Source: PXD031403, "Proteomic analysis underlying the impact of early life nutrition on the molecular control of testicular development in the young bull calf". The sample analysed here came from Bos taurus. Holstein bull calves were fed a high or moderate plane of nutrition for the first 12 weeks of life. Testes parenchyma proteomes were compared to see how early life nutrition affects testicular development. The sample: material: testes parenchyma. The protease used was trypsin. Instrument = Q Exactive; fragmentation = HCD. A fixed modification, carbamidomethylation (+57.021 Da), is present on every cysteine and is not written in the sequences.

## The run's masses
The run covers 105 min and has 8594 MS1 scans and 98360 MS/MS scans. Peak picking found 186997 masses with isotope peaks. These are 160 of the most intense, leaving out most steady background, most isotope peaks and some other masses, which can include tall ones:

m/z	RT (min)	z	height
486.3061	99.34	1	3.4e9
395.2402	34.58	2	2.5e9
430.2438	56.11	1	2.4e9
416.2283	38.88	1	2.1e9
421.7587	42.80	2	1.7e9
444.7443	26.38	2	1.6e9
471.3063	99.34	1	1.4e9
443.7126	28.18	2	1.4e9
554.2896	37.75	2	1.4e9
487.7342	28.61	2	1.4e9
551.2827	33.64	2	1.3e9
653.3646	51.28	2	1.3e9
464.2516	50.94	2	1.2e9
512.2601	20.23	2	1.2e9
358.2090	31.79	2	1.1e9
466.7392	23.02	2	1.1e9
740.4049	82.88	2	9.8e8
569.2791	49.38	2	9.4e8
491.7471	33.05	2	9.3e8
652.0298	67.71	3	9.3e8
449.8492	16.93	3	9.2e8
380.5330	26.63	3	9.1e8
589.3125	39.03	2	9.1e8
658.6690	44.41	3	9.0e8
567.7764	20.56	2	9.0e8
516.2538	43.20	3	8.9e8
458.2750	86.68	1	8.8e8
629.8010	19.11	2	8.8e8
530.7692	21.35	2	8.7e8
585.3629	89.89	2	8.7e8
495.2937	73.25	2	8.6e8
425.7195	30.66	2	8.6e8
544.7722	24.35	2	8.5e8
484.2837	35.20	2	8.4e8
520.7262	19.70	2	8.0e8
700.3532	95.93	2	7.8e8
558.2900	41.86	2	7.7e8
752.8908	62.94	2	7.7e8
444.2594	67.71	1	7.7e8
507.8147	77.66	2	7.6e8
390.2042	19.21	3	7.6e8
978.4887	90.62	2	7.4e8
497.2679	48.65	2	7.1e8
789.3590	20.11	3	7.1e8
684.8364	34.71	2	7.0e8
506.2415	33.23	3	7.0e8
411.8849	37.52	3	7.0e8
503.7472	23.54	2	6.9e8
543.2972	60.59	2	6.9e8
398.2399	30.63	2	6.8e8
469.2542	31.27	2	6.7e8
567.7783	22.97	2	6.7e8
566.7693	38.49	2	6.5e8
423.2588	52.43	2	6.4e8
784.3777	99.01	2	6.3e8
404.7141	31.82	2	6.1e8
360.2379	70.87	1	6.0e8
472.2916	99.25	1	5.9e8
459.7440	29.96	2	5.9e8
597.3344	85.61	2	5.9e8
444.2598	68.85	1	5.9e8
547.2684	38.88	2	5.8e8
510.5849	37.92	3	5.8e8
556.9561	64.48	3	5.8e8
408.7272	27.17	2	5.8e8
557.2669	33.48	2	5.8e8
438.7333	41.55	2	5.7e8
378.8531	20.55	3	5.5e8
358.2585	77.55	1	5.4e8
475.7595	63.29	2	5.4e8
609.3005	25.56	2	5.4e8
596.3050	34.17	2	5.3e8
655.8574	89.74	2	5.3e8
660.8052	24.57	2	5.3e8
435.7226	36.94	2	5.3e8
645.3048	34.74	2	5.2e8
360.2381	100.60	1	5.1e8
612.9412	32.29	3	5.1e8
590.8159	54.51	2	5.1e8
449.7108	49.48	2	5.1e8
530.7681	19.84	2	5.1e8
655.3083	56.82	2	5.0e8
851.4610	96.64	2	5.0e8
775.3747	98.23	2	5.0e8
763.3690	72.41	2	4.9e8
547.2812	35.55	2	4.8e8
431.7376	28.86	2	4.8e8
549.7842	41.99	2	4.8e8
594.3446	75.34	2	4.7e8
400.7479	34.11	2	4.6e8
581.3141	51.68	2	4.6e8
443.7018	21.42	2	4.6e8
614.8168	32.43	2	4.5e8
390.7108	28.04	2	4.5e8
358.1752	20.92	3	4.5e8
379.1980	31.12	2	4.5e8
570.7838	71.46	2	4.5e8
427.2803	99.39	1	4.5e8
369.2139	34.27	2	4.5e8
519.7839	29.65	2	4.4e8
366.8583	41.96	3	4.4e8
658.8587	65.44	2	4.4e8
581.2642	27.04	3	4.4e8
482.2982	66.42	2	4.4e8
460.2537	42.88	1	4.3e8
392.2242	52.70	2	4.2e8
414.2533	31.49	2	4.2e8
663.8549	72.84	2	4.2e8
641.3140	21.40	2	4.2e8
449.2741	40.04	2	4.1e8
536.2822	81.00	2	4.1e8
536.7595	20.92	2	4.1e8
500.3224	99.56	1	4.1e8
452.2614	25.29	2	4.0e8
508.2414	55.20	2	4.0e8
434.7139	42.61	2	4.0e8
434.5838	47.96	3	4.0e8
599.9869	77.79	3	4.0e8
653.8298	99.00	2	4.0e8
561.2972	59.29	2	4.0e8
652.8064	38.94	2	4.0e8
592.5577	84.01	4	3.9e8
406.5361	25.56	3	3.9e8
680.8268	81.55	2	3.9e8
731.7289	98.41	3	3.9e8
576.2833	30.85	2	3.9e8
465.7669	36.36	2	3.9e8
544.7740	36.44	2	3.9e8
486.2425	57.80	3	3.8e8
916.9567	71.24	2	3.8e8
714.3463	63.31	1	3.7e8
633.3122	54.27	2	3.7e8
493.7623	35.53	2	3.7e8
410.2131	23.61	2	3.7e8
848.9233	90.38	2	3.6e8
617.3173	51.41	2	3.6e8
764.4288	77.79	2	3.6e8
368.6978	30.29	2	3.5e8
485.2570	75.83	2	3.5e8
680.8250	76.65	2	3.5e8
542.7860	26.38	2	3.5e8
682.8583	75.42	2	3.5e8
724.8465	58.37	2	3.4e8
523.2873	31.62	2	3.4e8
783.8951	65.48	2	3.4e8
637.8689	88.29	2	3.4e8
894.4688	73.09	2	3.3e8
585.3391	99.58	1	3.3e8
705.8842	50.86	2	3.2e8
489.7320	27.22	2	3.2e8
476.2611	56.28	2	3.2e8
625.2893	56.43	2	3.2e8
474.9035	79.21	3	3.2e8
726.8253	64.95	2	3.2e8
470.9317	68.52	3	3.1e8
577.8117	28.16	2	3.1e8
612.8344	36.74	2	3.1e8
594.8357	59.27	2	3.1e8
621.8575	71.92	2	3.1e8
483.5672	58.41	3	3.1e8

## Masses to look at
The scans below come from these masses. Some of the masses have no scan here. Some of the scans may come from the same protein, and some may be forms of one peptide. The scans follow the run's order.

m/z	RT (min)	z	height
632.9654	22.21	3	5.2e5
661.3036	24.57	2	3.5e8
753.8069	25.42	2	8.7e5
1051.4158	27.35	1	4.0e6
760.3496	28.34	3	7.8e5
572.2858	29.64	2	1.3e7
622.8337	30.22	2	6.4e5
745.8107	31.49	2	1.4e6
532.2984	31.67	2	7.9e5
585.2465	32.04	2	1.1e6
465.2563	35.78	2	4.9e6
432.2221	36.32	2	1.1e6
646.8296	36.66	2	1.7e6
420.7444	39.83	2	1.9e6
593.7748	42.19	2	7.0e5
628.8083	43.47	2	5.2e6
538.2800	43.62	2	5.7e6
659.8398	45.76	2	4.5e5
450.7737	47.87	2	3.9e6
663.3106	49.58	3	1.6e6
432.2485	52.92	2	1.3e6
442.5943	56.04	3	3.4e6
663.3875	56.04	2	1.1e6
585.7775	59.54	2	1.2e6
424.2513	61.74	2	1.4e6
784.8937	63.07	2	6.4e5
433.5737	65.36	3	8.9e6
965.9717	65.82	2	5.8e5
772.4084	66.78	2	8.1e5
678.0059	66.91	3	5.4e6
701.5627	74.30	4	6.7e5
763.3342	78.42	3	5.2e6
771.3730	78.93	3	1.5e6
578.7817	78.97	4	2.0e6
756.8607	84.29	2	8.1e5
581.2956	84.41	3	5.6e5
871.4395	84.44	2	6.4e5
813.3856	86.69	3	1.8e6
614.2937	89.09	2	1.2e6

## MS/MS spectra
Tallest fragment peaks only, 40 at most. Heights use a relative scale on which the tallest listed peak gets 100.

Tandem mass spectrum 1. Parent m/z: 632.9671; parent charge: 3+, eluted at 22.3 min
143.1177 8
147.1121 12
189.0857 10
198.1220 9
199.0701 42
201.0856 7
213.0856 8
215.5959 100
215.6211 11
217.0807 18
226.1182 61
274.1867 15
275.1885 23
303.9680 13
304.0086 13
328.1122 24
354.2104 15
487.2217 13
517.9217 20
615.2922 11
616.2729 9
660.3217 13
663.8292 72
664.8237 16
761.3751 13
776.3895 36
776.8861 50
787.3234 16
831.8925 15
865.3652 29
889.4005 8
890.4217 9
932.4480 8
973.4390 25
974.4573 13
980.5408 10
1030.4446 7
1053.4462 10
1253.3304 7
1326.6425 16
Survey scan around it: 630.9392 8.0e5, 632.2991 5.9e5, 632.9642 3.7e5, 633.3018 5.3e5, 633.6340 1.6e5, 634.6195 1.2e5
Ions assigned:
- y1, 147.1121
- a2, 189.0857
- b2-H2O, 199.0701
- b2, 217.0807
- b3-H2O, 328.1122
- internal PQK, 354.2104
- y9++, 487.2217
- y14+++, 517.9217
- y11++, 615.2922
- y6, 660.3217
- y12++, 663.8292
- y7, 761.3751
- y14++, 776.3895
- y14++ iso1, 776.8861
- y15-H2O++, 831.8925
- y9, 973.4390
- y12, 1326.6425
Matches:
- DTEPQPQKPDTPESAEK, probability 99%
From: Protein phosphatase 1 regulatory subunit 18 (PPP1R18, A0AAF6DLE0)

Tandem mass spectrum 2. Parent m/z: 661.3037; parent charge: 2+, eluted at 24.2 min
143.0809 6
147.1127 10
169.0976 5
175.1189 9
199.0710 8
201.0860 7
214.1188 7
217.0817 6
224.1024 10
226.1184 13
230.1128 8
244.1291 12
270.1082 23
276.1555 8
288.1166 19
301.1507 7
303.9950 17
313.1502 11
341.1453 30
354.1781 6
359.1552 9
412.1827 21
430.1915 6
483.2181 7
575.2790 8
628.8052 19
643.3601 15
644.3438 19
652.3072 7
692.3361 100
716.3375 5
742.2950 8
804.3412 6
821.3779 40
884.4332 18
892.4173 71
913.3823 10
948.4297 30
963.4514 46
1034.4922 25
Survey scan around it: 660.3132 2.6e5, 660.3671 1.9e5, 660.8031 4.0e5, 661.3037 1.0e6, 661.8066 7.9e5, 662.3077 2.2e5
Ions assigned:
- internal AA, 143.0809
- y1, 175.1189
- b2-H2O, 199.0710
- internal AE, 201.0860
- internal AAA, 214.1188
- b2, 217.0817
- internal SAA, 230.1128
- b3-H2O, 270.1082
- b3, 288.1166
- internal SAAA, 301.1507
- b4-H2O, 341.1453
- b4, 359.1552
- b5-H2O, 412.1827
- b5, 430.1915
- b6-H2O, 483.2181
- y5, 692.3361
- y6, 821.3779
- y7, 892.4173
- y8, 963.4514
- y9, 1034.4922
Matches:
- ESAAAAEPYQER, probability 99%
From: Synemin (SYNM, E1BIS6)

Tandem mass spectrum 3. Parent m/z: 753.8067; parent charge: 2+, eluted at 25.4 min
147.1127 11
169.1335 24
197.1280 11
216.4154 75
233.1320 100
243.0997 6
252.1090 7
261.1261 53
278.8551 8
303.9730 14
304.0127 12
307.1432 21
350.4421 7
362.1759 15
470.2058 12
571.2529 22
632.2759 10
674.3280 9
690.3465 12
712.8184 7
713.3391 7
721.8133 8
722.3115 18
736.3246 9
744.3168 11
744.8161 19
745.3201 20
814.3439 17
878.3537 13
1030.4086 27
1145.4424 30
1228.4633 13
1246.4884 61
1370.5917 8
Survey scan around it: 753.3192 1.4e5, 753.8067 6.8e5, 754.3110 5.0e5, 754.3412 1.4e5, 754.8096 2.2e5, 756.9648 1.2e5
Ions assigned:
- y1, 147.1127
- b2-CH4SO, 197.1280
- a2, 233.1320
- b2, 261.1261
- y2, 307.1432
- b3, 362.1759
- y3, 470.2058
- y4, 571.2529
- precursor-CH4SO++, 721.8133
- y6, 814.3439
- y8, 1030.4086
- y9, 1145.4424
- y10, 1246.4884
Matches:
- M(ox)LTDSENETYCK, probability 99%
From: Nesprin-2 (SYNE2, F1MF78)

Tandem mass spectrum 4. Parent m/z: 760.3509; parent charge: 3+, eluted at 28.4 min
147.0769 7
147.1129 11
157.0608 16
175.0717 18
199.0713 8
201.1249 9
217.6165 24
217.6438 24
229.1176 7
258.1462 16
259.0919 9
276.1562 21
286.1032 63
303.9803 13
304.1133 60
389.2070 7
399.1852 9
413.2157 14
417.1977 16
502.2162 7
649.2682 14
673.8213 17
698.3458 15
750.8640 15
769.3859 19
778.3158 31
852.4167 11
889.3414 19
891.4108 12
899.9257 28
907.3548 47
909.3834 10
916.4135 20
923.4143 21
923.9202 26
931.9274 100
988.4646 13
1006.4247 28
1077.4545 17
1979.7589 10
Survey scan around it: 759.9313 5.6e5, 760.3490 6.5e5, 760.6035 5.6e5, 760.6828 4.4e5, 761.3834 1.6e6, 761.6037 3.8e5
Ions assigned:
- a2, 147.0769
- y1, 147.1129
- b2-H2O, 157.0608
- b2, 175.0717
- internal EV-CO, 201.1249
- internal EV, 229.1176
- y2-H2O, 258.1462
- y2, 276.1562
- b3-H2O, 286.1032
- b3, 304.1133
- b4-H2O, 399.1852
- y3, 413.2157
- b4, 417.1977
- y6, 698.3458
- y7, 769.3859
- y8-CH4SO, 852.4167
- y16-CH4SO++, 899.9257
- y8, 916.4135
- y16-NH3++, 923.4143
- y16-NH3++ iso1, 923.9202
- y16++, 931.9274
- y17++, 988.4646
Matches:
- SSELPENHNQNIM(ox)AGEVHEK, probability 90%
From: Nesprin-2 (SYNE2, F1MF78)

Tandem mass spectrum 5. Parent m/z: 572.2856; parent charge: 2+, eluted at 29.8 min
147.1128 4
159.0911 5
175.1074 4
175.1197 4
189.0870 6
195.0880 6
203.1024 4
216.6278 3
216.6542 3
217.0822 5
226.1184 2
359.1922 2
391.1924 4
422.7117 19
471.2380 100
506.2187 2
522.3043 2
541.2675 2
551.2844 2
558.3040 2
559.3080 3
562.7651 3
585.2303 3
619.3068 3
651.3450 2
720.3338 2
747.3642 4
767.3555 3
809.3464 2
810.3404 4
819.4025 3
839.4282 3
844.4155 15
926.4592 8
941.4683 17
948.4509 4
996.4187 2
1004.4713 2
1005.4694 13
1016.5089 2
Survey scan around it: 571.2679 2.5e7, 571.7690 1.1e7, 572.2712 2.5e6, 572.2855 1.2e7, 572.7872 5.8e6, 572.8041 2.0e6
Ions assigned:
- a2, 175.1074
- y1, 175.1197
- internal DT-CO, 189.0870
- b2, 203.1024
- internal DT, 217.0822
- internal PQ, 226.1184
- y3, 391.1924
- y7++, 422.7117
- y8++, 471.2380
- y4, 506.2187
- internal PPQLD, 551.2844
- y5, 619.3068
- y6, 747.3642
- y7, 844.4155
- y8, 941.4683
Matches:
- TTPPQLDTDR, probability 99%
From: Ig-like domain-containing protein (A0AAA9T0J6)

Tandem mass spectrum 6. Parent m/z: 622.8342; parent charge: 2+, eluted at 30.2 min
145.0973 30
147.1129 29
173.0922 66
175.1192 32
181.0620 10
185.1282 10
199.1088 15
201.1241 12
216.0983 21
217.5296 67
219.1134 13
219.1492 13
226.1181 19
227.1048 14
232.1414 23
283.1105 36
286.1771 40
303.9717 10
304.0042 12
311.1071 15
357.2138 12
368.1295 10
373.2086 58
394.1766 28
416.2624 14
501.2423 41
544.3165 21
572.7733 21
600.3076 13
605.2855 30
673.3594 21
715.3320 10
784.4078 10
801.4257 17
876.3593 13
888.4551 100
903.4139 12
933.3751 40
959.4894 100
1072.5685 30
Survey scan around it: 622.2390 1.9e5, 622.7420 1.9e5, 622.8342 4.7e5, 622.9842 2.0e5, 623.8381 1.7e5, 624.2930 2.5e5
Ions assigned:
- a2, 145.0973
- b2, 173.0922
- y1, 175.1192
- internal AL, 185.1282
- internal SQ, 216.0983
- b3, 286.1771
- b4, 357.2138
- y3, 416.2624
- y4, 544.3165
- y5, 673.3594
- y6, 801.4257
- y7, 888.4551
- y8, 959.4894
- y9, 1072.5685
Matches:
- TALASQEQLQR, probability 99%
From: C-type lectin domain family 4 member F (CLEC4F, E1BB63)

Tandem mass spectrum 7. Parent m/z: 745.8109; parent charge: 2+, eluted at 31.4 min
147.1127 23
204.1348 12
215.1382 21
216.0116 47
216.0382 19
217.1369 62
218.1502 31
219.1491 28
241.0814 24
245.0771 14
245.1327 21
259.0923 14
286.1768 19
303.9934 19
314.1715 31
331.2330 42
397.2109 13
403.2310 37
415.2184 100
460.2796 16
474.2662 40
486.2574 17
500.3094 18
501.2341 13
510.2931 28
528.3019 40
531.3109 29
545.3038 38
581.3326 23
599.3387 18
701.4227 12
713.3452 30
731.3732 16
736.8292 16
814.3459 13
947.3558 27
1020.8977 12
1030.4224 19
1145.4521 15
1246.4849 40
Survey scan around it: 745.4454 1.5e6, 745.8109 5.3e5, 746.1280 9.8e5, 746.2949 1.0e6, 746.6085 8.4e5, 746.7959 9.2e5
Against scan 3, the neutral mass is about 15.99 Da lighter. The peaks in common include scan 3's y1, y6, y8, y9 and y10. Moved by the same mass: scan 3's b2 to 245.1327.
Ions assigned:
- y1, 147.1127
- a2, 217.1369
- b2, 245.1327
- y6, 814.3459
- y8, 1030.4224
- y9, 1145.4521
- y10, 1246.4849
Matches:
- MLTDSENETYCK, probability 90%
From: Nesprin-2 (SYNE2, F1MF78)

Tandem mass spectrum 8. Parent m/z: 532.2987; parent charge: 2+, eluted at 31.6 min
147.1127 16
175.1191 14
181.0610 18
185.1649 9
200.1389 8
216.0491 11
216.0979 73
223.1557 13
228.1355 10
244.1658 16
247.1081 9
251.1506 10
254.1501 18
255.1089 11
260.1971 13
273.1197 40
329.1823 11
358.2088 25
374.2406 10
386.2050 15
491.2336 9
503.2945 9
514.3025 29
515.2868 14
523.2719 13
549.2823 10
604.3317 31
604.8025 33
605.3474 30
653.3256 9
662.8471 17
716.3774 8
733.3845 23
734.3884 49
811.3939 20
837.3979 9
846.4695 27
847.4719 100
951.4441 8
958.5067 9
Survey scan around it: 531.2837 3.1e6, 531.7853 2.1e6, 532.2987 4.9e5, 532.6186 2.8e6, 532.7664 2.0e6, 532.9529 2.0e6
Ions assigned:
- y1, 147.1127
- y2-H2O, 200.1389
- a2, 223.1557
- b2, 251.1506
- y3-H2O, 329.1823
- y5, 515.2868
Matches:
- HIQLGPAEAK, probability 90%
From: Synemin (SYNM, E1BIS6)

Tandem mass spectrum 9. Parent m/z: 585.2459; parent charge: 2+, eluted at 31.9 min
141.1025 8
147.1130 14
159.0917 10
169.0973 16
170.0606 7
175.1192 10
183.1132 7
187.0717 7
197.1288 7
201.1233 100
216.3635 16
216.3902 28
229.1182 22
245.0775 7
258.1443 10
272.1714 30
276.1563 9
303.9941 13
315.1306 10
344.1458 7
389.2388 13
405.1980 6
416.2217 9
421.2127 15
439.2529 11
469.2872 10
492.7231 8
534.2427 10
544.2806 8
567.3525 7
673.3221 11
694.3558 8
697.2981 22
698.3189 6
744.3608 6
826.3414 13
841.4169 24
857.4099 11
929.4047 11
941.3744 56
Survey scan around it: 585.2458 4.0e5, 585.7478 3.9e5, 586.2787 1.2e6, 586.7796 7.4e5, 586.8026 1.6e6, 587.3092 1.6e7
Ions assigned:
- y1, 147.1130
- a2, 201.1233
- b2, 229.1182
- internal DE, 245.0775
- y2-H2O, 258.1443
- y2, 276.1563
- b3, 344.1458
- y3, 405.1980
- y4, 534.2427
- y5, 697.2981
- y6, 826.3414
- y7, 941.3744
Matches:
- DLDEYEEEK, probability 99%
From: Nesprin-2 (SYNE2, F1MF78)

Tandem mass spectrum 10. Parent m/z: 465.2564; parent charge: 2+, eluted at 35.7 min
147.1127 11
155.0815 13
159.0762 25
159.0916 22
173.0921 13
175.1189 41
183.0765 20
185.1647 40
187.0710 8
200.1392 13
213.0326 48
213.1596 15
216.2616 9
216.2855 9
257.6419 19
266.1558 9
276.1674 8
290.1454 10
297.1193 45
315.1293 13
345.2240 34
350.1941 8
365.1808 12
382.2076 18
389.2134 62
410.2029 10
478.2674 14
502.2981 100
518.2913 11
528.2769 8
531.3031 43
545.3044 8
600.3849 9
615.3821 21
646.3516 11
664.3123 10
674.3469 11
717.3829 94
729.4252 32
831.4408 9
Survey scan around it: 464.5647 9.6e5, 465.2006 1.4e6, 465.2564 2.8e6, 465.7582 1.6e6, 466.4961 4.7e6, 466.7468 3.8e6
Ions assigned:
- a2, 173.0921
- y1, 175.1189
- b2-H2O, 183.0765
- internal IV-CO, 185.1647
- internal IV, 213.1596
- y2, 290.1454
- b3-H2O, 297.1193
- b3, 315.1293
- y3, 389.2134
- b4-H2O, 410.2029
- y4, 502.2981
- y5, 615.3821
- y6, 729.4252
Matches:
- EANIIVDR, probability 99%
From: Nesprin-2 (SYNE2, F1MF78)

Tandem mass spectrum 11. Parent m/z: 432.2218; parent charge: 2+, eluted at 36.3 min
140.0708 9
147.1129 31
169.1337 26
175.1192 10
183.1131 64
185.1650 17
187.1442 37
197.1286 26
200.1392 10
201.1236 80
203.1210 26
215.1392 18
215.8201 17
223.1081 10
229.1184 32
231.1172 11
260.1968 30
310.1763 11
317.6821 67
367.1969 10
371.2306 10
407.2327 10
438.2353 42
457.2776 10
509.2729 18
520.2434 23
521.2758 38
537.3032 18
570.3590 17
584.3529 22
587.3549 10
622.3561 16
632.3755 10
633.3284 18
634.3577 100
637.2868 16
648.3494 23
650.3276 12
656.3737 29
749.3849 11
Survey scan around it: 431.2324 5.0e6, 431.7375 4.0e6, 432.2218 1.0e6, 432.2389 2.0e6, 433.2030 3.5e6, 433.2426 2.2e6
Ions assigned:
- y1, 147.1129
- a2, 203.1210
- b2, 231.1172
- y4, 520.2434
- y5, 633.3284
Matches:
- MVLPM(ox)EK, probability 90%
From: Nesprin-2 (SYNE2, F1MF78)

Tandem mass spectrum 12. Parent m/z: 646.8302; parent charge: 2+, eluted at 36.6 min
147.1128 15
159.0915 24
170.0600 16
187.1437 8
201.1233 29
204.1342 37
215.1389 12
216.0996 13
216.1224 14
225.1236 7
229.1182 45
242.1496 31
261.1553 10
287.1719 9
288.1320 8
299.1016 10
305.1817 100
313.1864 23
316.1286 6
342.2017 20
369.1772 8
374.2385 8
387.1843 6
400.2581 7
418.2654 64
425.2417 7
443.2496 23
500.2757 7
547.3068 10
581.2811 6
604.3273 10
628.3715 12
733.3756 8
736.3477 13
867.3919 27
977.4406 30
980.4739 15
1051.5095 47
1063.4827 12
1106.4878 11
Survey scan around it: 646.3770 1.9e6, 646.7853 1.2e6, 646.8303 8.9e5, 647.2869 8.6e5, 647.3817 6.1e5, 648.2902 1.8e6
Ions assigned:
- y1, 147.1128
- b2-NH3, 225.1236
- b2, 242.1496
- b3, 313.1864
- y11-H2O++, 581.2811
- y7, 736.3477
- y8, 867.3919
- y9, 980.4739
- y10, 1051.5095
Matches:
- IQAIMSQAESSK, probability 90%
From: Nesprin-2 (SYNE2, F1MF78)
Apparently also in the isolation window: WEDEETELNK/2 at m/z 646.79, with y2 261.1553, b2 316.1286, y3 374.2385, y5 604.3273, y6 733.3756, y8 977.4406, y9 1106.4878

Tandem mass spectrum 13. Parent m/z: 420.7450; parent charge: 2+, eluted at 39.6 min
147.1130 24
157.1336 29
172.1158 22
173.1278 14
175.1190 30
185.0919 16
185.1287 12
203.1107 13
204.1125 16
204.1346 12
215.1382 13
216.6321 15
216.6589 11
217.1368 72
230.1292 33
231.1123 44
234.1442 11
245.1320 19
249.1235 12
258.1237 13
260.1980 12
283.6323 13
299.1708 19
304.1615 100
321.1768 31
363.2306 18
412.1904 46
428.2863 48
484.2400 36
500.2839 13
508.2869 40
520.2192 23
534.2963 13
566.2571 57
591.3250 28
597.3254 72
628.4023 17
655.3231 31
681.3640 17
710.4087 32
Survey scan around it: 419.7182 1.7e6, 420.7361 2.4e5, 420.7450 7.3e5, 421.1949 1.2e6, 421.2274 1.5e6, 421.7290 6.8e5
Ions assigned:
- y1, 147.1130
- a2, 185.0919
- y2, 260.1980
- y7++, 363.2306
- y4, 428.2863
- y6, 628.4023
Matches:
- DPTVPAIK, probability 90%
From: Nesprin-2 (SYNE2, F1MF78)
Apparently also in the isolation window: MLIYSSK/2 at m/z 421.23, with y2 234.1442, b2 245.1320, y3 321.1768, y4 484.2400, y5 597.3254, y6 710.4087

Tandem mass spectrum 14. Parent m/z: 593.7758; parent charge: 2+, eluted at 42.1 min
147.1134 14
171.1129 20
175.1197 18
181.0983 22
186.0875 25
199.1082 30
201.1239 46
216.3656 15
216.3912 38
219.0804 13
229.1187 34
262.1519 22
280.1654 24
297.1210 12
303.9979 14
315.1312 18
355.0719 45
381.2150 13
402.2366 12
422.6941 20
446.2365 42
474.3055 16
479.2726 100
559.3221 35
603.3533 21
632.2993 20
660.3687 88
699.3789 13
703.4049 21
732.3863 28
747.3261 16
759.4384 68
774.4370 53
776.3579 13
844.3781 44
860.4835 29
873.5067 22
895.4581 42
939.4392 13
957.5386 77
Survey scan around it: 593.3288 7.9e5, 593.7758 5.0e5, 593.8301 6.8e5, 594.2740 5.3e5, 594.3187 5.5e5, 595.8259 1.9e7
Ions assigned:
- y1, 175.1197
- y2, 262.1519
- y4, 474.3055
- y5, 603.3533
- y6, 732.3863
- y7, 895.4581
Matches:
- GSM(ox)YEELVSR, probability 90%
From: Nesprin-2 (SYNE2, F1MF78)
Apparently also in the isolation window: VEPTVTISPSR/2 at m/z 593.33, with b2 229.1187, y4 446.2365, y5 559.3221, y6 660.3687, y7 759.4384, y8 860.4835, y9 957.5386

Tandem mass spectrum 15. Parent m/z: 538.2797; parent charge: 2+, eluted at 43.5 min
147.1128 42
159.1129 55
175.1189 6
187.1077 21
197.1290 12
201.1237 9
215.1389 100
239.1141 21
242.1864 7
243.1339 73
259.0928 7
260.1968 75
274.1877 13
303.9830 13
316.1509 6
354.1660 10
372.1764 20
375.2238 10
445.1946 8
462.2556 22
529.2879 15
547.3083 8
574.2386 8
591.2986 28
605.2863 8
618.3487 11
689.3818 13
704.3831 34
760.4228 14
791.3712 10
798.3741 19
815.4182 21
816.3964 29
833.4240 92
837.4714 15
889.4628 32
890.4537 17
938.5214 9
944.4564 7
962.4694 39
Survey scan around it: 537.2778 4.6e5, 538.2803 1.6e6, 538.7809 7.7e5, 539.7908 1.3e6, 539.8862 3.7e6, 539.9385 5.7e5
Ions assigned:
- y1, 147.1128
- a2, 215.1389
- y2-H2O, 242.1864
- b2, 243.1339
- internal EE, 259.0928
- y2, 260.1968
- internal SDI, 316.1509
- b3-H2O, 354.1660
- b3, 372.1764
- y3, 375.2238
- internal LESD, 445.1946
- y4, 462.2556
- y5, 591.2986
- y6, 704.3831
- y7-H2O, 815.4182
- y7-NH3, 816.3964
- y7, 833.4240
- y8-H2O, 944.4564
- y8, 962.4694
Matches:
- LEELESDIK, probability 99%
From: Nesprin-2 (SYNE2, F1MF78)

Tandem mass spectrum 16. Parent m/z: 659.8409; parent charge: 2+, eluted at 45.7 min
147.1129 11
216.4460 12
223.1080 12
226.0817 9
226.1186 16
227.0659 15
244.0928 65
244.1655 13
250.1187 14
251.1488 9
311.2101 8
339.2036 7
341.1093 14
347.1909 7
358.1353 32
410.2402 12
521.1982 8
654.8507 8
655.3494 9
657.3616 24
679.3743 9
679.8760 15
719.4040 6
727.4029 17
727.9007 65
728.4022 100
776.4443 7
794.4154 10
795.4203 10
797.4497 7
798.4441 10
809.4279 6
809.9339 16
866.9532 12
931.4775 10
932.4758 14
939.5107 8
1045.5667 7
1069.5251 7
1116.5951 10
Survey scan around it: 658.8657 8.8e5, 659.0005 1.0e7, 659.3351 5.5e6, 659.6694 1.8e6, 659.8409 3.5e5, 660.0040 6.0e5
Ions assigned:
- y1, 147.1129
- a2, 223.1080
- y7, 776.4443
- y8, 939.5107
Matches:
- SYQYTTSVLQK selected as M+1, probability 60%
From: Synemin (SYNM, E1BIS6), if the peptide is right

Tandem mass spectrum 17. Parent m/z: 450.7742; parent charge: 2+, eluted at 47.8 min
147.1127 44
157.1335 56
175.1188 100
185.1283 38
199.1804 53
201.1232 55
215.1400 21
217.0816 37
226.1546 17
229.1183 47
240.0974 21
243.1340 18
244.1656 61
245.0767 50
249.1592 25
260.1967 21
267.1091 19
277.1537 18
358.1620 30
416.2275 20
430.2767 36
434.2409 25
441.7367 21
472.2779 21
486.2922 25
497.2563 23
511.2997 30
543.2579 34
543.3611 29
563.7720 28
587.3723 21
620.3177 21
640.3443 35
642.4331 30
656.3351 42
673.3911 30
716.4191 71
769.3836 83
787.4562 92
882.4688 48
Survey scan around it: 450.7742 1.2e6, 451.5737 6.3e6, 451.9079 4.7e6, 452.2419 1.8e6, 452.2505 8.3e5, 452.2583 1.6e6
Ions assigned:
- y1, 147.1127
- a2, 157.1335
- b2, 185.1283
- y5, 587.3723
- y6, 716.4191
- y7, 787.4562
Matches:
- IAEIEVVK, probability 99%
From: Nesprin-2 (SYNE2, F1MF78)
Apparently also in the isolation window: ILDEIEEHNIK/3 at m/z 451.57, with y2 260.1967, y4 511.2997, y5 640.3443, y6 769.3836, y7 882.4688

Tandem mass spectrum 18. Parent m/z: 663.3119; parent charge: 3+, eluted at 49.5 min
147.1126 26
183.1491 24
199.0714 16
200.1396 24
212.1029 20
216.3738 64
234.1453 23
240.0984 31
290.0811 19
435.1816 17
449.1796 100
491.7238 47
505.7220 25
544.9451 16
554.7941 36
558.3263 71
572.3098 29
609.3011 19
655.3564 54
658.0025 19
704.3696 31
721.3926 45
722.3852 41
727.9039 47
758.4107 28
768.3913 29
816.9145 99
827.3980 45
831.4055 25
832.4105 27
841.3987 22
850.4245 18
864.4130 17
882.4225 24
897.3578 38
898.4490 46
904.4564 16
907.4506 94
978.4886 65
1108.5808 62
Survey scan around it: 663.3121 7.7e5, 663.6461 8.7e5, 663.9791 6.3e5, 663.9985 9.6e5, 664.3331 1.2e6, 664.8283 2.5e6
Ions assigned:
- y1, 147.1126
- internal PN, 212.1029
- y2, 234.1453
- b2, 290.0811
- b7++, 449.1796
- b8++, 505.7220
- y5, 558.3263
- y6-NH3, 704.3696
- y6, 721.3926
- y7-H2O, 832.4105
- y7, 850.4245
- b7, 897.3578
- y8, 907.4506
- y9, 978.4886
Matches:
- CEEIHNNLAGEYPNISK, probability 99%
From: Nesprin-2 (SYNE2, F1MF78)
Apparently also in the isolation window: QQTPPGLCPLAGNSVHADK/3 at m/z 664.00, with b6 609.3011, b7 722.3852, y8 827.3980, y11 1108.5808

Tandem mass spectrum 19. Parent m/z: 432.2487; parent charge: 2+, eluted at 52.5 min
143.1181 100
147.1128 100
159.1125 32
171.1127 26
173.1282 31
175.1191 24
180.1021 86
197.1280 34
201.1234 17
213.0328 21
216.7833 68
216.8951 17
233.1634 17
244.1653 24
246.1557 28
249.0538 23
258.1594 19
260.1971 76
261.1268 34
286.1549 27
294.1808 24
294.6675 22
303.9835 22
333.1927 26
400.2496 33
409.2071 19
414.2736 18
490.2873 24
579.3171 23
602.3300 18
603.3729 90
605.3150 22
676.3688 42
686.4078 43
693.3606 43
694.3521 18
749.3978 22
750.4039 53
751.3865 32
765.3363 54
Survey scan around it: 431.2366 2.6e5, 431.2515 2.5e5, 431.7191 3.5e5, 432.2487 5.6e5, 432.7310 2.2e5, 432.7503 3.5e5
Ions assigned:
- y1, 147.1128
- b2-CH4SO, 197.1280
- y2, 260.1971
- b2, 261.1268
- precursor-CH4SO++, 400.2496
- y4, 490.2873
- y5, 603.3729
- y6-CH4SO, 686.4078
- y6, 750.4039
Matches:
- LM(ox)LTELK, probability 99%
From: Nesprin-2 (SYNE2, F1MF78)

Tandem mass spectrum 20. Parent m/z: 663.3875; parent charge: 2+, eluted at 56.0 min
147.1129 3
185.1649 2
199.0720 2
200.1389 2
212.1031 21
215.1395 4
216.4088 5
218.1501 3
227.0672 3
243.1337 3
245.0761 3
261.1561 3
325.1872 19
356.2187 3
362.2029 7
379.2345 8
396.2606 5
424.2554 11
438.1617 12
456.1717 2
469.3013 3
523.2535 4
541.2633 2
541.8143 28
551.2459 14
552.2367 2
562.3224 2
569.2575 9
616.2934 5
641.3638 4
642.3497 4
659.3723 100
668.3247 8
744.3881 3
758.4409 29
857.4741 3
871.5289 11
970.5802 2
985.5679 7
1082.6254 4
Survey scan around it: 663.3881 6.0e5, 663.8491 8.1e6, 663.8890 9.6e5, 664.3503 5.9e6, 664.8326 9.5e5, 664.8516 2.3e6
Ions assigned:
- y1, 147.1129
- y2-H2O, 200.1389
- a2, 215.1395
- y2, 218.1501
- b2, 243.1337
- b3, 356.2187
- b4, 469.3013
- y6, 616.2934
- y7, 744.3881
- y8, 857.4741
Matches:
- EIILLKPEGDAK, probability 90%
From: Nesprin-2 (SYNE2, F1MF78)
Apparently also in the isolation window: EDPNLVPSITNK/2 at m/z 663.85, with b2 245.0761, y2 261.1561, y3 362.2029, b4 456.1717, y5 562.3224, b5 569.2575, y6 659.3723, b6 668.3247, y7 758.4409, y8 871.5289, y9 985.5679, y10 1082.6254

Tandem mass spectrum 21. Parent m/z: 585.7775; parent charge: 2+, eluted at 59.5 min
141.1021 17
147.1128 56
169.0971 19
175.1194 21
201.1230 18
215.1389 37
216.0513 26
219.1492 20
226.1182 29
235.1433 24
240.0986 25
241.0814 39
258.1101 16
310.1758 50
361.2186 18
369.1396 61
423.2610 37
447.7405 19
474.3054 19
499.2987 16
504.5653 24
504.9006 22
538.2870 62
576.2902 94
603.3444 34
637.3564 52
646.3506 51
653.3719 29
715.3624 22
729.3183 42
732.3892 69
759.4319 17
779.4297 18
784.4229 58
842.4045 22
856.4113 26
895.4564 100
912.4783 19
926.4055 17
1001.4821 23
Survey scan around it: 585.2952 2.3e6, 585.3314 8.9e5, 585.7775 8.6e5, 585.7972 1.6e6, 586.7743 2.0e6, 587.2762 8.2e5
Relative to scan 14, the neutral mass is about 16.00 Da lighter. The peaks in common include that scan's y1, y4, y5, y6 and y7.
Ions assigned:
- y1, 175.1194
- y3, 361.2186
- y4, 474.3054
- y5, 603.3444
- y6-NH3, 715.3624
- y6, 732.3892
- y7, 895.4564
Matches:
- GSMYEELVSR, probability 99%
From: Nesprin-2 (SYNE2, F1MF78)
Apparently also in the isolation window: QEQFVDLYK/2 at m/z 585.30, with y1 147.1128, b2 258.1101, y2 310.1758, y3 423.2610, y4 538.2870, y5 637.3564, y6 784.4229, y7 912.4783

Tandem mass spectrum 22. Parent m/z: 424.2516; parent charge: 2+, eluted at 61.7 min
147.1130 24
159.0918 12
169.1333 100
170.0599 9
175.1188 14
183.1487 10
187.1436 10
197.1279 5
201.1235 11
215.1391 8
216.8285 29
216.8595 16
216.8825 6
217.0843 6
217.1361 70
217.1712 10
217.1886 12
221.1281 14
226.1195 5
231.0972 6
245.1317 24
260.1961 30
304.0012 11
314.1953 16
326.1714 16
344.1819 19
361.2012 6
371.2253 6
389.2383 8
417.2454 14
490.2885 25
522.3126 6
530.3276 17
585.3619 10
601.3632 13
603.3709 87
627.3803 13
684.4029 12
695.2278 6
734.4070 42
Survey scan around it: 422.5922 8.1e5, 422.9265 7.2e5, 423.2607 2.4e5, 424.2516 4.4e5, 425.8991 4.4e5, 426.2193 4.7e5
Compared with scan 19, the neutral mass is about 15.99 Da lighter. Recurring here: that scan's y1, y2, y4 and y5. Shifted by that mass: scan 19's b2 to 245.1317, y6 to 734.4070.
Ions assigned:
- y1, 147.1130
- internal LT-CO, 187.1436
- internal LT-H2O, 197.1279
- internal LT, 215.1391
- a2, 217.1361
- internal TE, 231.0972
- b2, 245.1317
- y2, 260.1961
- internal LTE-H2O, 326.1714
- internal LTE, 344.1819
- y3-H2O, 371.2253
- y3, 389.2383
- y4, 490.2885
- y5-H2O, 585.3619
- y5, 603.3709
- y6, 734.4070
Matches:
- LMLTELK, probability 99%
From: Nesprin-2 (SYNE2, F1MF78)

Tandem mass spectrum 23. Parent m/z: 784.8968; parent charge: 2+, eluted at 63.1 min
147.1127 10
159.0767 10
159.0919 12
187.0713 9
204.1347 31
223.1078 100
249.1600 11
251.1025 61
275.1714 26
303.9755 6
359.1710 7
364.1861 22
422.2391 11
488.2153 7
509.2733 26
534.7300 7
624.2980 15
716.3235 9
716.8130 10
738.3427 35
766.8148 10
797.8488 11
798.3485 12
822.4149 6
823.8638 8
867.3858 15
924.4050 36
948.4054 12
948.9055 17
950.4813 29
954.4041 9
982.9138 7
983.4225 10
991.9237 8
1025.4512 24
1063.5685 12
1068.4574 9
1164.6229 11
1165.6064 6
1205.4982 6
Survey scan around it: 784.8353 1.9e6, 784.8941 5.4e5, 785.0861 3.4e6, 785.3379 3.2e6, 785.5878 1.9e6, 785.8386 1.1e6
Ions assigned:
- y1, 147.1127
- b5-H2O, 488.2153
- y8, 822.4149
- y10, 950.4813
- y11, 1063.5685
- y12, 1164.6229
Matches:
- EAGFTLGASDTTASLK, probability 90%
From: Synemin (SYNM, E1BIS6)

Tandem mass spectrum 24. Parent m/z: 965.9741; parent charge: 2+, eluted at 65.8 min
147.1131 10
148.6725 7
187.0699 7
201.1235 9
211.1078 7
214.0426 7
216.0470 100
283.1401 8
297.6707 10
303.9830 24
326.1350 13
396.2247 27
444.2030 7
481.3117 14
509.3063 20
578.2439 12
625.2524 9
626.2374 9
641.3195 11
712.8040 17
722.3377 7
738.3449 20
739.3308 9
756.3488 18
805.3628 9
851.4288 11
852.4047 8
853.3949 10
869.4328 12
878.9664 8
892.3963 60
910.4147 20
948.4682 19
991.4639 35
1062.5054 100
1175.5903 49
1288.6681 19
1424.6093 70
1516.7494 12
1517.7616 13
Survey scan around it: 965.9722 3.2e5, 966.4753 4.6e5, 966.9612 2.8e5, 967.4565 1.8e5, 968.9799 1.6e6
Ions assigned:
- y1, 147.1131
- internal DA, 187.0699
- a2, 201.1235
- b2-H2O, 211.1078
- b3-H2O, 326.1350
- y5, 578.2439
- b7-H2O, 625.2524
- b7-NH3, 626.2374
- b8-H2O, 738.3449
- b8-NH3, 739.3308
- b8, 756.3488
- y7, 805.3628
- b9-H2O, 851.4288
- b9-NH3, 852.4047
- b9, 869.4328
- y8, 892.3963
- y9, 991.4639
- y10, 1062.5054
- y11, 1175.5903
- y12, 1288.6681
- y15, 1516.7494
- y15 iso1, 1517.7616
Matches:
- EVDAGGNLIAVSNLNDSDK, probability 99%
From: Gasdermin E (GSDME, E1BFC3)

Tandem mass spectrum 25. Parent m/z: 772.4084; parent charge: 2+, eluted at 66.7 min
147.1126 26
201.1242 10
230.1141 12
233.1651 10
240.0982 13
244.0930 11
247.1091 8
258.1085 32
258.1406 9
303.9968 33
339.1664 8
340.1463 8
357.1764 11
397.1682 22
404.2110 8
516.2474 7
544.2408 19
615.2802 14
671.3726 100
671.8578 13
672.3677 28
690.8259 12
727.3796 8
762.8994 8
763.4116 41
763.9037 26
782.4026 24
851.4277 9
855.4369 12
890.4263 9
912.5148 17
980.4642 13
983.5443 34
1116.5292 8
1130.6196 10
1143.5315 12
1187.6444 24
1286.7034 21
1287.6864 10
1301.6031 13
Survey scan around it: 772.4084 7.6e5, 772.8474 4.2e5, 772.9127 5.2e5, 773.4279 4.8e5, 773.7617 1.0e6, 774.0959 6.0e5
Ions assigned:
- y1, 147.1126
- a2, 230.1141
- b2-H2O, 240.0982
- b2, 258.1085
- b3-H2O, 339.1664
- b3-NH3, 340.1463
- b3, 357.1764
- b4-NH3, 397.1682
- y3, 404.2110
- b5-NH3, 544.2408
- b6-NH3, 615.2802
- y6, 671.3726
- b7-H2O, 727.3796
- y7-NH3, 782.4026
- b8-H2O, 855.4369
- y8, 912.5148
- y9, 983.5443
- y10, 1130.6196
- y11, 1187.6444
- y12, 1286.7034
Matches:
- QEVGFALQPGLQEK, probability 99%
From: Nesprin-2 (SYNE2, F1MF78)
Apparently also in the isolation window: DQGTYEDYVEGLR/2 at m/z 772.85, with b2 244.0930, y7 851.4277, y8 980.4642, y9 1143.5315, y11 1301.6031

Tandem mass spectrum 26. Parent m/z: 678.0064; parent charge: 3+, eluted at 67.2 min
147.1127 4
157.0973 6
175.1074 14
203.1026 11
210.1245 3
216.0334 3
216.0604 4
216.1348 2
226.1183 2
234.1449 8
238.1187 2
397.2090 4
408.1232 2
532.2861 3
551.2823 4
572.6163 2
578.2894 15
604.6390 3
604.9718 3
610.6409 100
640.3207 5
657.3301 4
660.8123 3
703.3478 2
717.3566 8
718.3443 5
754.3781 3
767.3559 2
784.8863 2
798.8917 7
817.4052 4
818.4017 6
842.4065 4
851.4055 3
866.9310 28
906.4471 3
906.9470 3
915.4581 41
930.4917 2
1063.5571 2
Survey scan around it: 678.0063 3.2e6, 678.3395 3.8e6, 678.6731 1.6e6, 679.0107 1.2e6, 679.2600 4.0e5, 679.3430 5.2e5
Compared with scan 5, this peptide measures about 888.44 Da heavier. The peaks in common include scan 5's b2. Moved by the same mass, divided by the ion's charge: scan 5's y1 to 1063.5571 (y8 here), y7++ to 866.9310 (y14++ here), y8++ to 915.4581 (y15++ here).
Ions assigned:
- y1, 147.1127
- a2, 175.1074
- b2, 203.1026
- y2-H2O, 216.1348
- internal PQ, 226.1183
- y2, 234.1449
- b4, 397.2090
- y8++, 532.2861
- internal PPQLD, 551.2823
- y14+++, 578.2894
- y15+++, 610.6409
- y10++, 640.3207
- y12++, 754.3781
- b14++, 818.4017
- y14++, 866.9310
- y15-H2O++, 906.4471
- y15-NH3++, 906.9470
- y15++, 915.4581
- y8, 1063.5571
Matches:
- TTPPQLDTDRSYFLYSK, probability 99%
From: Ig-like domain-containing protein (A0AAA9T0J6)

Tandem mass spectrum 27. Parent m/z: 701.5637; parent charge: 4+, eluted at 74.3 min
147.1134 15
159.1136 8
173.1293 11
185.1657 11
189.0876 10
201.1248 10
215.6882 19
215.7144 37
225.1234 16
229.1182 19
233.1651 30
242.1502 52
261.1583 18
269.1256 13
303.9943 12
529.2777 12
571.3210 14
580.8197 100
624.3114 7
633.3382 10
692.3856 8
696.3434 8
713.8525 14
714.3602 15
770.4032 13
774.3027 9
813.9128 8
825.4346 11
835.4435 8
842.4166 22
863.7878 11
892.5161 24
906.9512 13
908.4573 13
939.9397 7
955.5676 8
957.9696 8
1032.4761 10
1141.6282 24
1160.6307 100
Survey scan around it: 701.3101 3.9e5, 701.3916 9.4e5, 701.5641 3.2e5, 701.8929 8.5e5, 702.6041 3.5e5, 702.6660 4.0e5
Ions assigned:
- y5, 633.3382
- y11++, 713.8525
- y11++ iso1, 714.3602
- y6, 770.4032
- b6, 774.3027
- y13++, 813.9128
- y14++, 842.4166
- y15++, 906.9512
Matches:
- EHEACFSEEGSLYQLDHHMDVLR selected as M+1, probability 90%
From: Nesprin-2 (SYNE2, F1MF78)

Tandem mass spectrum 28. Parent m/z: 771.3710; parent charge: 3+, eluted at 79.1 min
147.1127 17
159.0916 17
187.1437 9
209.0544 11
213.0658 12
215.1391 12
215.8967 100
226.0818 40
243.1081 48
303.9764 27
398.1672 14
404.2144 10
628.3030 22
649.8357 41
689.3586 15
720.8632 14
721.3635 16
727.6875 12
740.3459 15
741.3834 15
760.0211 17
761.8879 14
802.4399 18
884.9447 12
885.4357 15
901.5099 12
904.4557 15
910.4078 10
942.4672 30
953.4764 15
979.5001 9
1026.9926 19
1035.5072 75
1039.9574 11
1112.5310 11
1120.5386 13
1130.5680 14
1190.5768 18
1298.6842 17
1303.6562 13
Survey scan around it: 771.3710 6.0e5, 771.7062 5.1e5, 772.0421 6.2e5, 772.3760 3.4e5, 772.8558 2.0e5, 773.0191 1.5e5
Ions assigned:
- y1, 147.1127
- immonium W, 159.0916
- internal TL-CO, 187.1437
- internal TL, 215.1391
- b2-NH3, 226.0818
- b2, 243.1081
- y3, 404.2144
- y5, 628.3030
- y12++, 720.8632
- y12++ iso1, 721.3635
- y6, 741.3834
- y15++, 884.9447
- y7, 904.4557
- y16++, 942.4672
- y17-NH3++, 1026.9926
- y17++, 1035.5072
- y10, 1190.5768
- y11, 1303.6562
Matches:
- NQWDNTLHLANTYLSHQEK, probability 99%
From: Nesprin-2 (SYNE2, F1MF78)

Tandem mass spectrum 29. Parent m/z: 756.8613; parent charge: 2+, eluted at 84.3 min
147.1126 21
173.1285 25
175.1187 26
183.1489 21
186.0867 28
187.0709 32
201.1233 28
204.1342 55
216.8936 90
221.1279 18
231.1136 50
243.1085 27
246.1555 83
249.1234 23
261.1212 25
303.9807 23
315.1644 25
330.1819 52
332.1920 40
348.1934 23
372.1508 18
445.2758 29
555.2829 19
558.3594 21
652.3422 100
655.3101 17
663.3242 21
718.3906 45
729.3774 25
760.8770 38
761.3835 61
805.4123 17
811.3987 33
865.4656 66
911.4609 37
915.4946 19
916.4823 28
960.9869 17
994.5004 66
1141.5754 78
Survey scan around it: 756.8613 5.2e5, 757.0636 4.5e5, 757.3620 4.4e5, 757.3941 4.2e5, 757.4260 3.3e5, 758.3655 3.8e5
Ions assigned:
- y1, 147.1126
- b2, 187.0709
- y2, 204.1342
- y3-NH3, 315.1644
- y3, 332.1920
- b4, 372.1508
- y4, 445.2758
- y5, 558.3594
- y11-NH3++, 655.3101
- y6, 718.3906
- y7, 865.4656
- y8, 994.5004
- y9, 1141.5754
Matches:
- ADGQFEFCLLQGK, probability 99%
From: Gasdermin E (GSDME, E1BFC3)

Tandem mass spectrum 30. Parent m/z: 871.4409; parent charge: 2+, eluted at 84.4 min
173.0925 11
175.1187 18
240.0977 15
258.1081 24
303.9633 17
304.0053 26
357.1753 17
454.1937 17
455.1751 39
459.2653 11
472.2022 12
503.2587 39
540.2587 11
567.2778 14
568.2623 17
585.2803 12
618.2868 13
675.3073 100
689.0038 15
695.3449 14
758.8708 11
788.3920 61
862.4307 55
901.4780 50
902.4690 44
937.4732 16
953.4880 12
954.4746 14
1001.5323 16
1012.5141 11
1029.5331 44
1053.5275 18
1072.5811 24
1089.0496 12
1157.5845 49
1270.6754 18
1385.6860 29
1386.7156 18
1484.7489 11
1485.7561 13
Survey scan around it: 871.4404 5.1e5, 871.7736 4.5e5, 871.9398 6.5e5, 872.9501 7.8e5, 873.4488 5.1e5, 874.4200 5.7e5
Ions assigned:
- y1, 175.1187
- b2-H2O, 240.0977
- b2, 258.1081
- b3, 357.1753
- b4-H2O, 454.1937
- b4-NH3, 455.1751
- b4, 472.2022
- y4, 503.2587
- b5-H2O, 567.2778
- b5-NH3, 568.2623
- b5, 585.2803
- y5, 618.2868
- y6, 675.3073
- b6-H2O, 695.3449
- y7, 788.3920
- precursor-H2O++, 862.4307
- y8, 901.4780
- b8-NH3, 937.4732
- b8, 954.4746
- y9-NH3, 1012.5141
- y9, 1029.5331
- y10, 1157.5845
- y11, 1270.6754
- y12, 1385.6860
- y13, 1484.7489
- y13 iso1, 1485.7561
Matches:
- QEVDLQQLIGDAQER, probability 99%
From: Gasdermin E (GSDME, E1BFC3)

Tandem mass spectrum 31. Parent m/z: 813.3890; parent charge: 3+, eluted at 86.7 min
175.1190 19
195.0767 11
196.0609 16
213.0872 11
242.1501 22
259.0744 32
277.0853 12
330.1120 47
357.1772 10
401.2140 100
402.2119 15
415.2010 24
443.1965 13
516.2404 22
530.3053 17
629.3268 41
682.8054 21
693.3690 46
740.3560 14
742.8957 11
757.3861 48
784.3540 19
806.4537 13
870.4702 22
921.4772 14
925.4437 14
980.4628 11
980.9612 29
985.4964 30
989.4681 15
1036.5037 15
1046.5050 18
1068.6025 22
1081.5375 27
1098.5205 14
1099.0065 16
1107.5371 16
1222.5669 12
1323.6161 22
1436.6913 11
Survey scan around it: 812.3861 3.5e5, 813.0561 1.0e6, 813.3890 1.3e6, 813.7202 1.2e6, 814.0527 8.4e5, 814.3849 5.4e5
Ions assigned:
- y1, 175.1190
- b2-CH4SO, 213.0872
- internal IQ, 242.1501
- b2-H2O, 259.0744
- b2, 277.0853
- b3-H2O, 330.1120
- b4-H2O, 443.1965
- y4, 530.3053
- y5, 693.3690
- y6, 806.4537
- y7, 921.4772
- y15++, 925.4437
- y16-H2O++, 980.4628
- y16-NH3++, 980.9612
- y16++, 989.4681
- y8, 1036.5037
- y18++, 1081.5375
- y9, 1107.5371
- y10, 1222.5669
- y11, 1323.6161
- y12, 1436.6913
Matches:
- EM(ox)AIQEFHLTDADDIYQNLR, probability 90%
From: Nesprin-2 (SYNE2, F1MF78)

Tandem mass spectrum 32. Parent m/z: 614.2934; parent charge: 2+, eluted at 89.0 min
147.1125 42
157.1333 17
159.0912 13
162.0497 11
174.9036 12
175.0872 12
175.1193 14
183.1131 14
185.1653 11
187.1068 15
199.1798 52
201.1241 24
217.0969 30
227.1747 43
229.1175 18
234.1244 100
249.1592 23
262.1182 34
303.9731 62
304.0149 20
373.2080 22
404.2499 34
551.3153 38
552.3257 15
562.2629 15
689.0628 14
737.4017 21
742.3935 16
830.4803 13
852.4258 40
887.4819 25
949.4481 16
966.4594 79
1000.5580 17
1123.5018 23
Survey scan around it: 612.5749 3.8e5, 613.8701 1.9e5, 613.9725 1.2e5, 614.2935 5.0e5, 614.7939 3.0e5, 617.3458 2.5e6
Ions assigned:
- y1, 147.1125
- immonium W, 159.0912
- internal SI-H2O, 183.1131
- internal SI, 201.1241
- a2, 234.1244
- b2, 262.1182
- y4, 404.2499
- y5, 551.3153
- y6, 737.4017
- y7, 852.4258
- y8-NH3, 949.4481
- y8, 966.4594
Matches:
- NFNDWFGSIK, probability 99%
From: Nesprin-2 (SYNE2, F1MF78)

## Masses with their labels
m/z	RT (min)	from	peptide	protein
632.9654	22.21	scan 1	DTEPQPQKPDTPESAEK	PPP1R18
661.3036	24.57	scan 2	ESAAAAEPYQER	SYNM
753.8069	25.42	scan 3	M(ox)LTDSENETYCK	SYNE2
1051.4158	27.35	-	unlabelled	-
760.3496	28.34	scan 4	SSELPENHNQNIM(ox)AGEVHEK	SYNE2
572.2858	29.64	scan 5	TTPPQLDTDR	Ig-like domain-containing protein (A0AAA9T0J6)
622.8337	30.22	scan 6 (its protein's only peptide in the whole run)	TALASQEQLQR	CLEC4F (rests on one peptide)
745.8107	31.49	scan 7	MLTDSENETYCK	SYNE2
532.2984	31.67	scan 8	HIQLGPAEAK	SYNM
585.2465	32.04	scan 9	DLDEYEEEK	SYNE2
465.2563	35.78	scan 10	EANIIVDR	SYNE2
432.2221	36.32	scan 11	MVLPM(ox)EK	SYNE2
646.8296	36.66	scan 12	IQAIMSQAESSK	SYNE2
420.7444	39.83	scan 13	DPTVPAIK	SYNE2
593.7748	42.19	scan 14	GSM(ox)YEELVSR	SYNE2
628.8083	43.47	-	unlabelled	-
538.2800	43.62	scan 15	LEELESDIK	SYNE2
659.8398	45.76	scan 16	SYQYTTSVLQK selected as M+1 (uncertain)	SYNM, if the peptide is right
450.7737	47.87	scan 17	IAEIEVVK	SYNE2
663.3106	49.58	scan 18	CEEIHNNLAGEYPNISK	SYNE2
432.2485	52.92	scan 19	LM(ox)LTELK	SYNE2
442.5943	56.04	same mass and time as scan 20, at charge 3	EIILLKPEGDAK	SYNE2
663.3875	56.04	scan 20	EIILLKPEGDAK	SYNE2
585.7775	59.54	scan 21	GSMYEELVSR	SYNE2
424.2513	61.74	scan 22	LMLTELK	SYNE2
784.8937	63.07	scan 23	EAGFTLGASDTTASLK	SYNM
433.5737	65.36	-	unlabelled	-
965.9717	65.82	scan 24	EVDAGGNLIAVSNLNDSDK	GSDME
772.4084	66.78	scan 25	QEVGFALQPGLQEK	SYNE2
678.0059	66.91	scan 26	TTPPQLDTDRSYFLYSK	Ig-like domain-containing protein (A0AAA9T0J6)
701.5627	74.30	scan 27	EHEACFSEEGSLYQLDHHMDVLR selected as M+1	SYNE2
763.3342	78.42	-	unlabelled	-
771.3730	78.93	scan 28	NQWDNTLHLANTYLSHQEK	SYNE2
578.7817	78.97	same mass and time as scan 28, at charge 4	NQWDNTLHLANTYLSHQEK	SYNE2
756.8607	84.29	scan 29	ADGQFEFCLLQGK	GSDME
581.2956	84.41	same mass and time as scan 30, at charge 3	QEVDLQQLIGDAQER	GSDME
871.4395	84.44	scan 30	QEVDLQQLIGDAQER	GSDME
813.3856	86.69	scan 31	EM(ox)AIQEFHLTDADDIYQNLR	SYNE2
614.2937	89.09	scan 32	NFNDWFGSIK	SYNE2

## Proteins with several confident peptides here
- Scans 2, 8 and 23: 3 peptides of Synemin (SYNM, E1BIS6). These scans cover residues 530-541, 682-697 and 1452-1461 of its 1624 residues. Scan 16 may belong here too.
- Scans 3, 4, 7, 9, 10, 11, 12, 13, 14, 15, 17, 18, 19, 20, 21, 22, 25, 27, 28, 31 and 32: 18 peptides of Nesprin-2 (SYNE2, F1MF78). These scans cover residues 316-327, 542-558, 705-724, 781-790, 982-1004, 1187-1195, 1230-1236, 1250-1269, 1463-1470, 1482-1490, 1580-1587, 1625-1632, 1852-1861, 2091-2114, 2127-2145, 2162-2168 and 2171-2184 of its 6920 residues.
- Scans 5 and 26: 2 peptides of Ig-like domain-containing protein (A0AAA9T0J6). These scans cover residues 240-256 of its 364 residues.
- Scans 24, 29 and 30: 3 peptides of Gasdermin E (GSDME, E1BFC3). These scans cover residues 12-30, 121-135 and 228-240 of its 496 residues.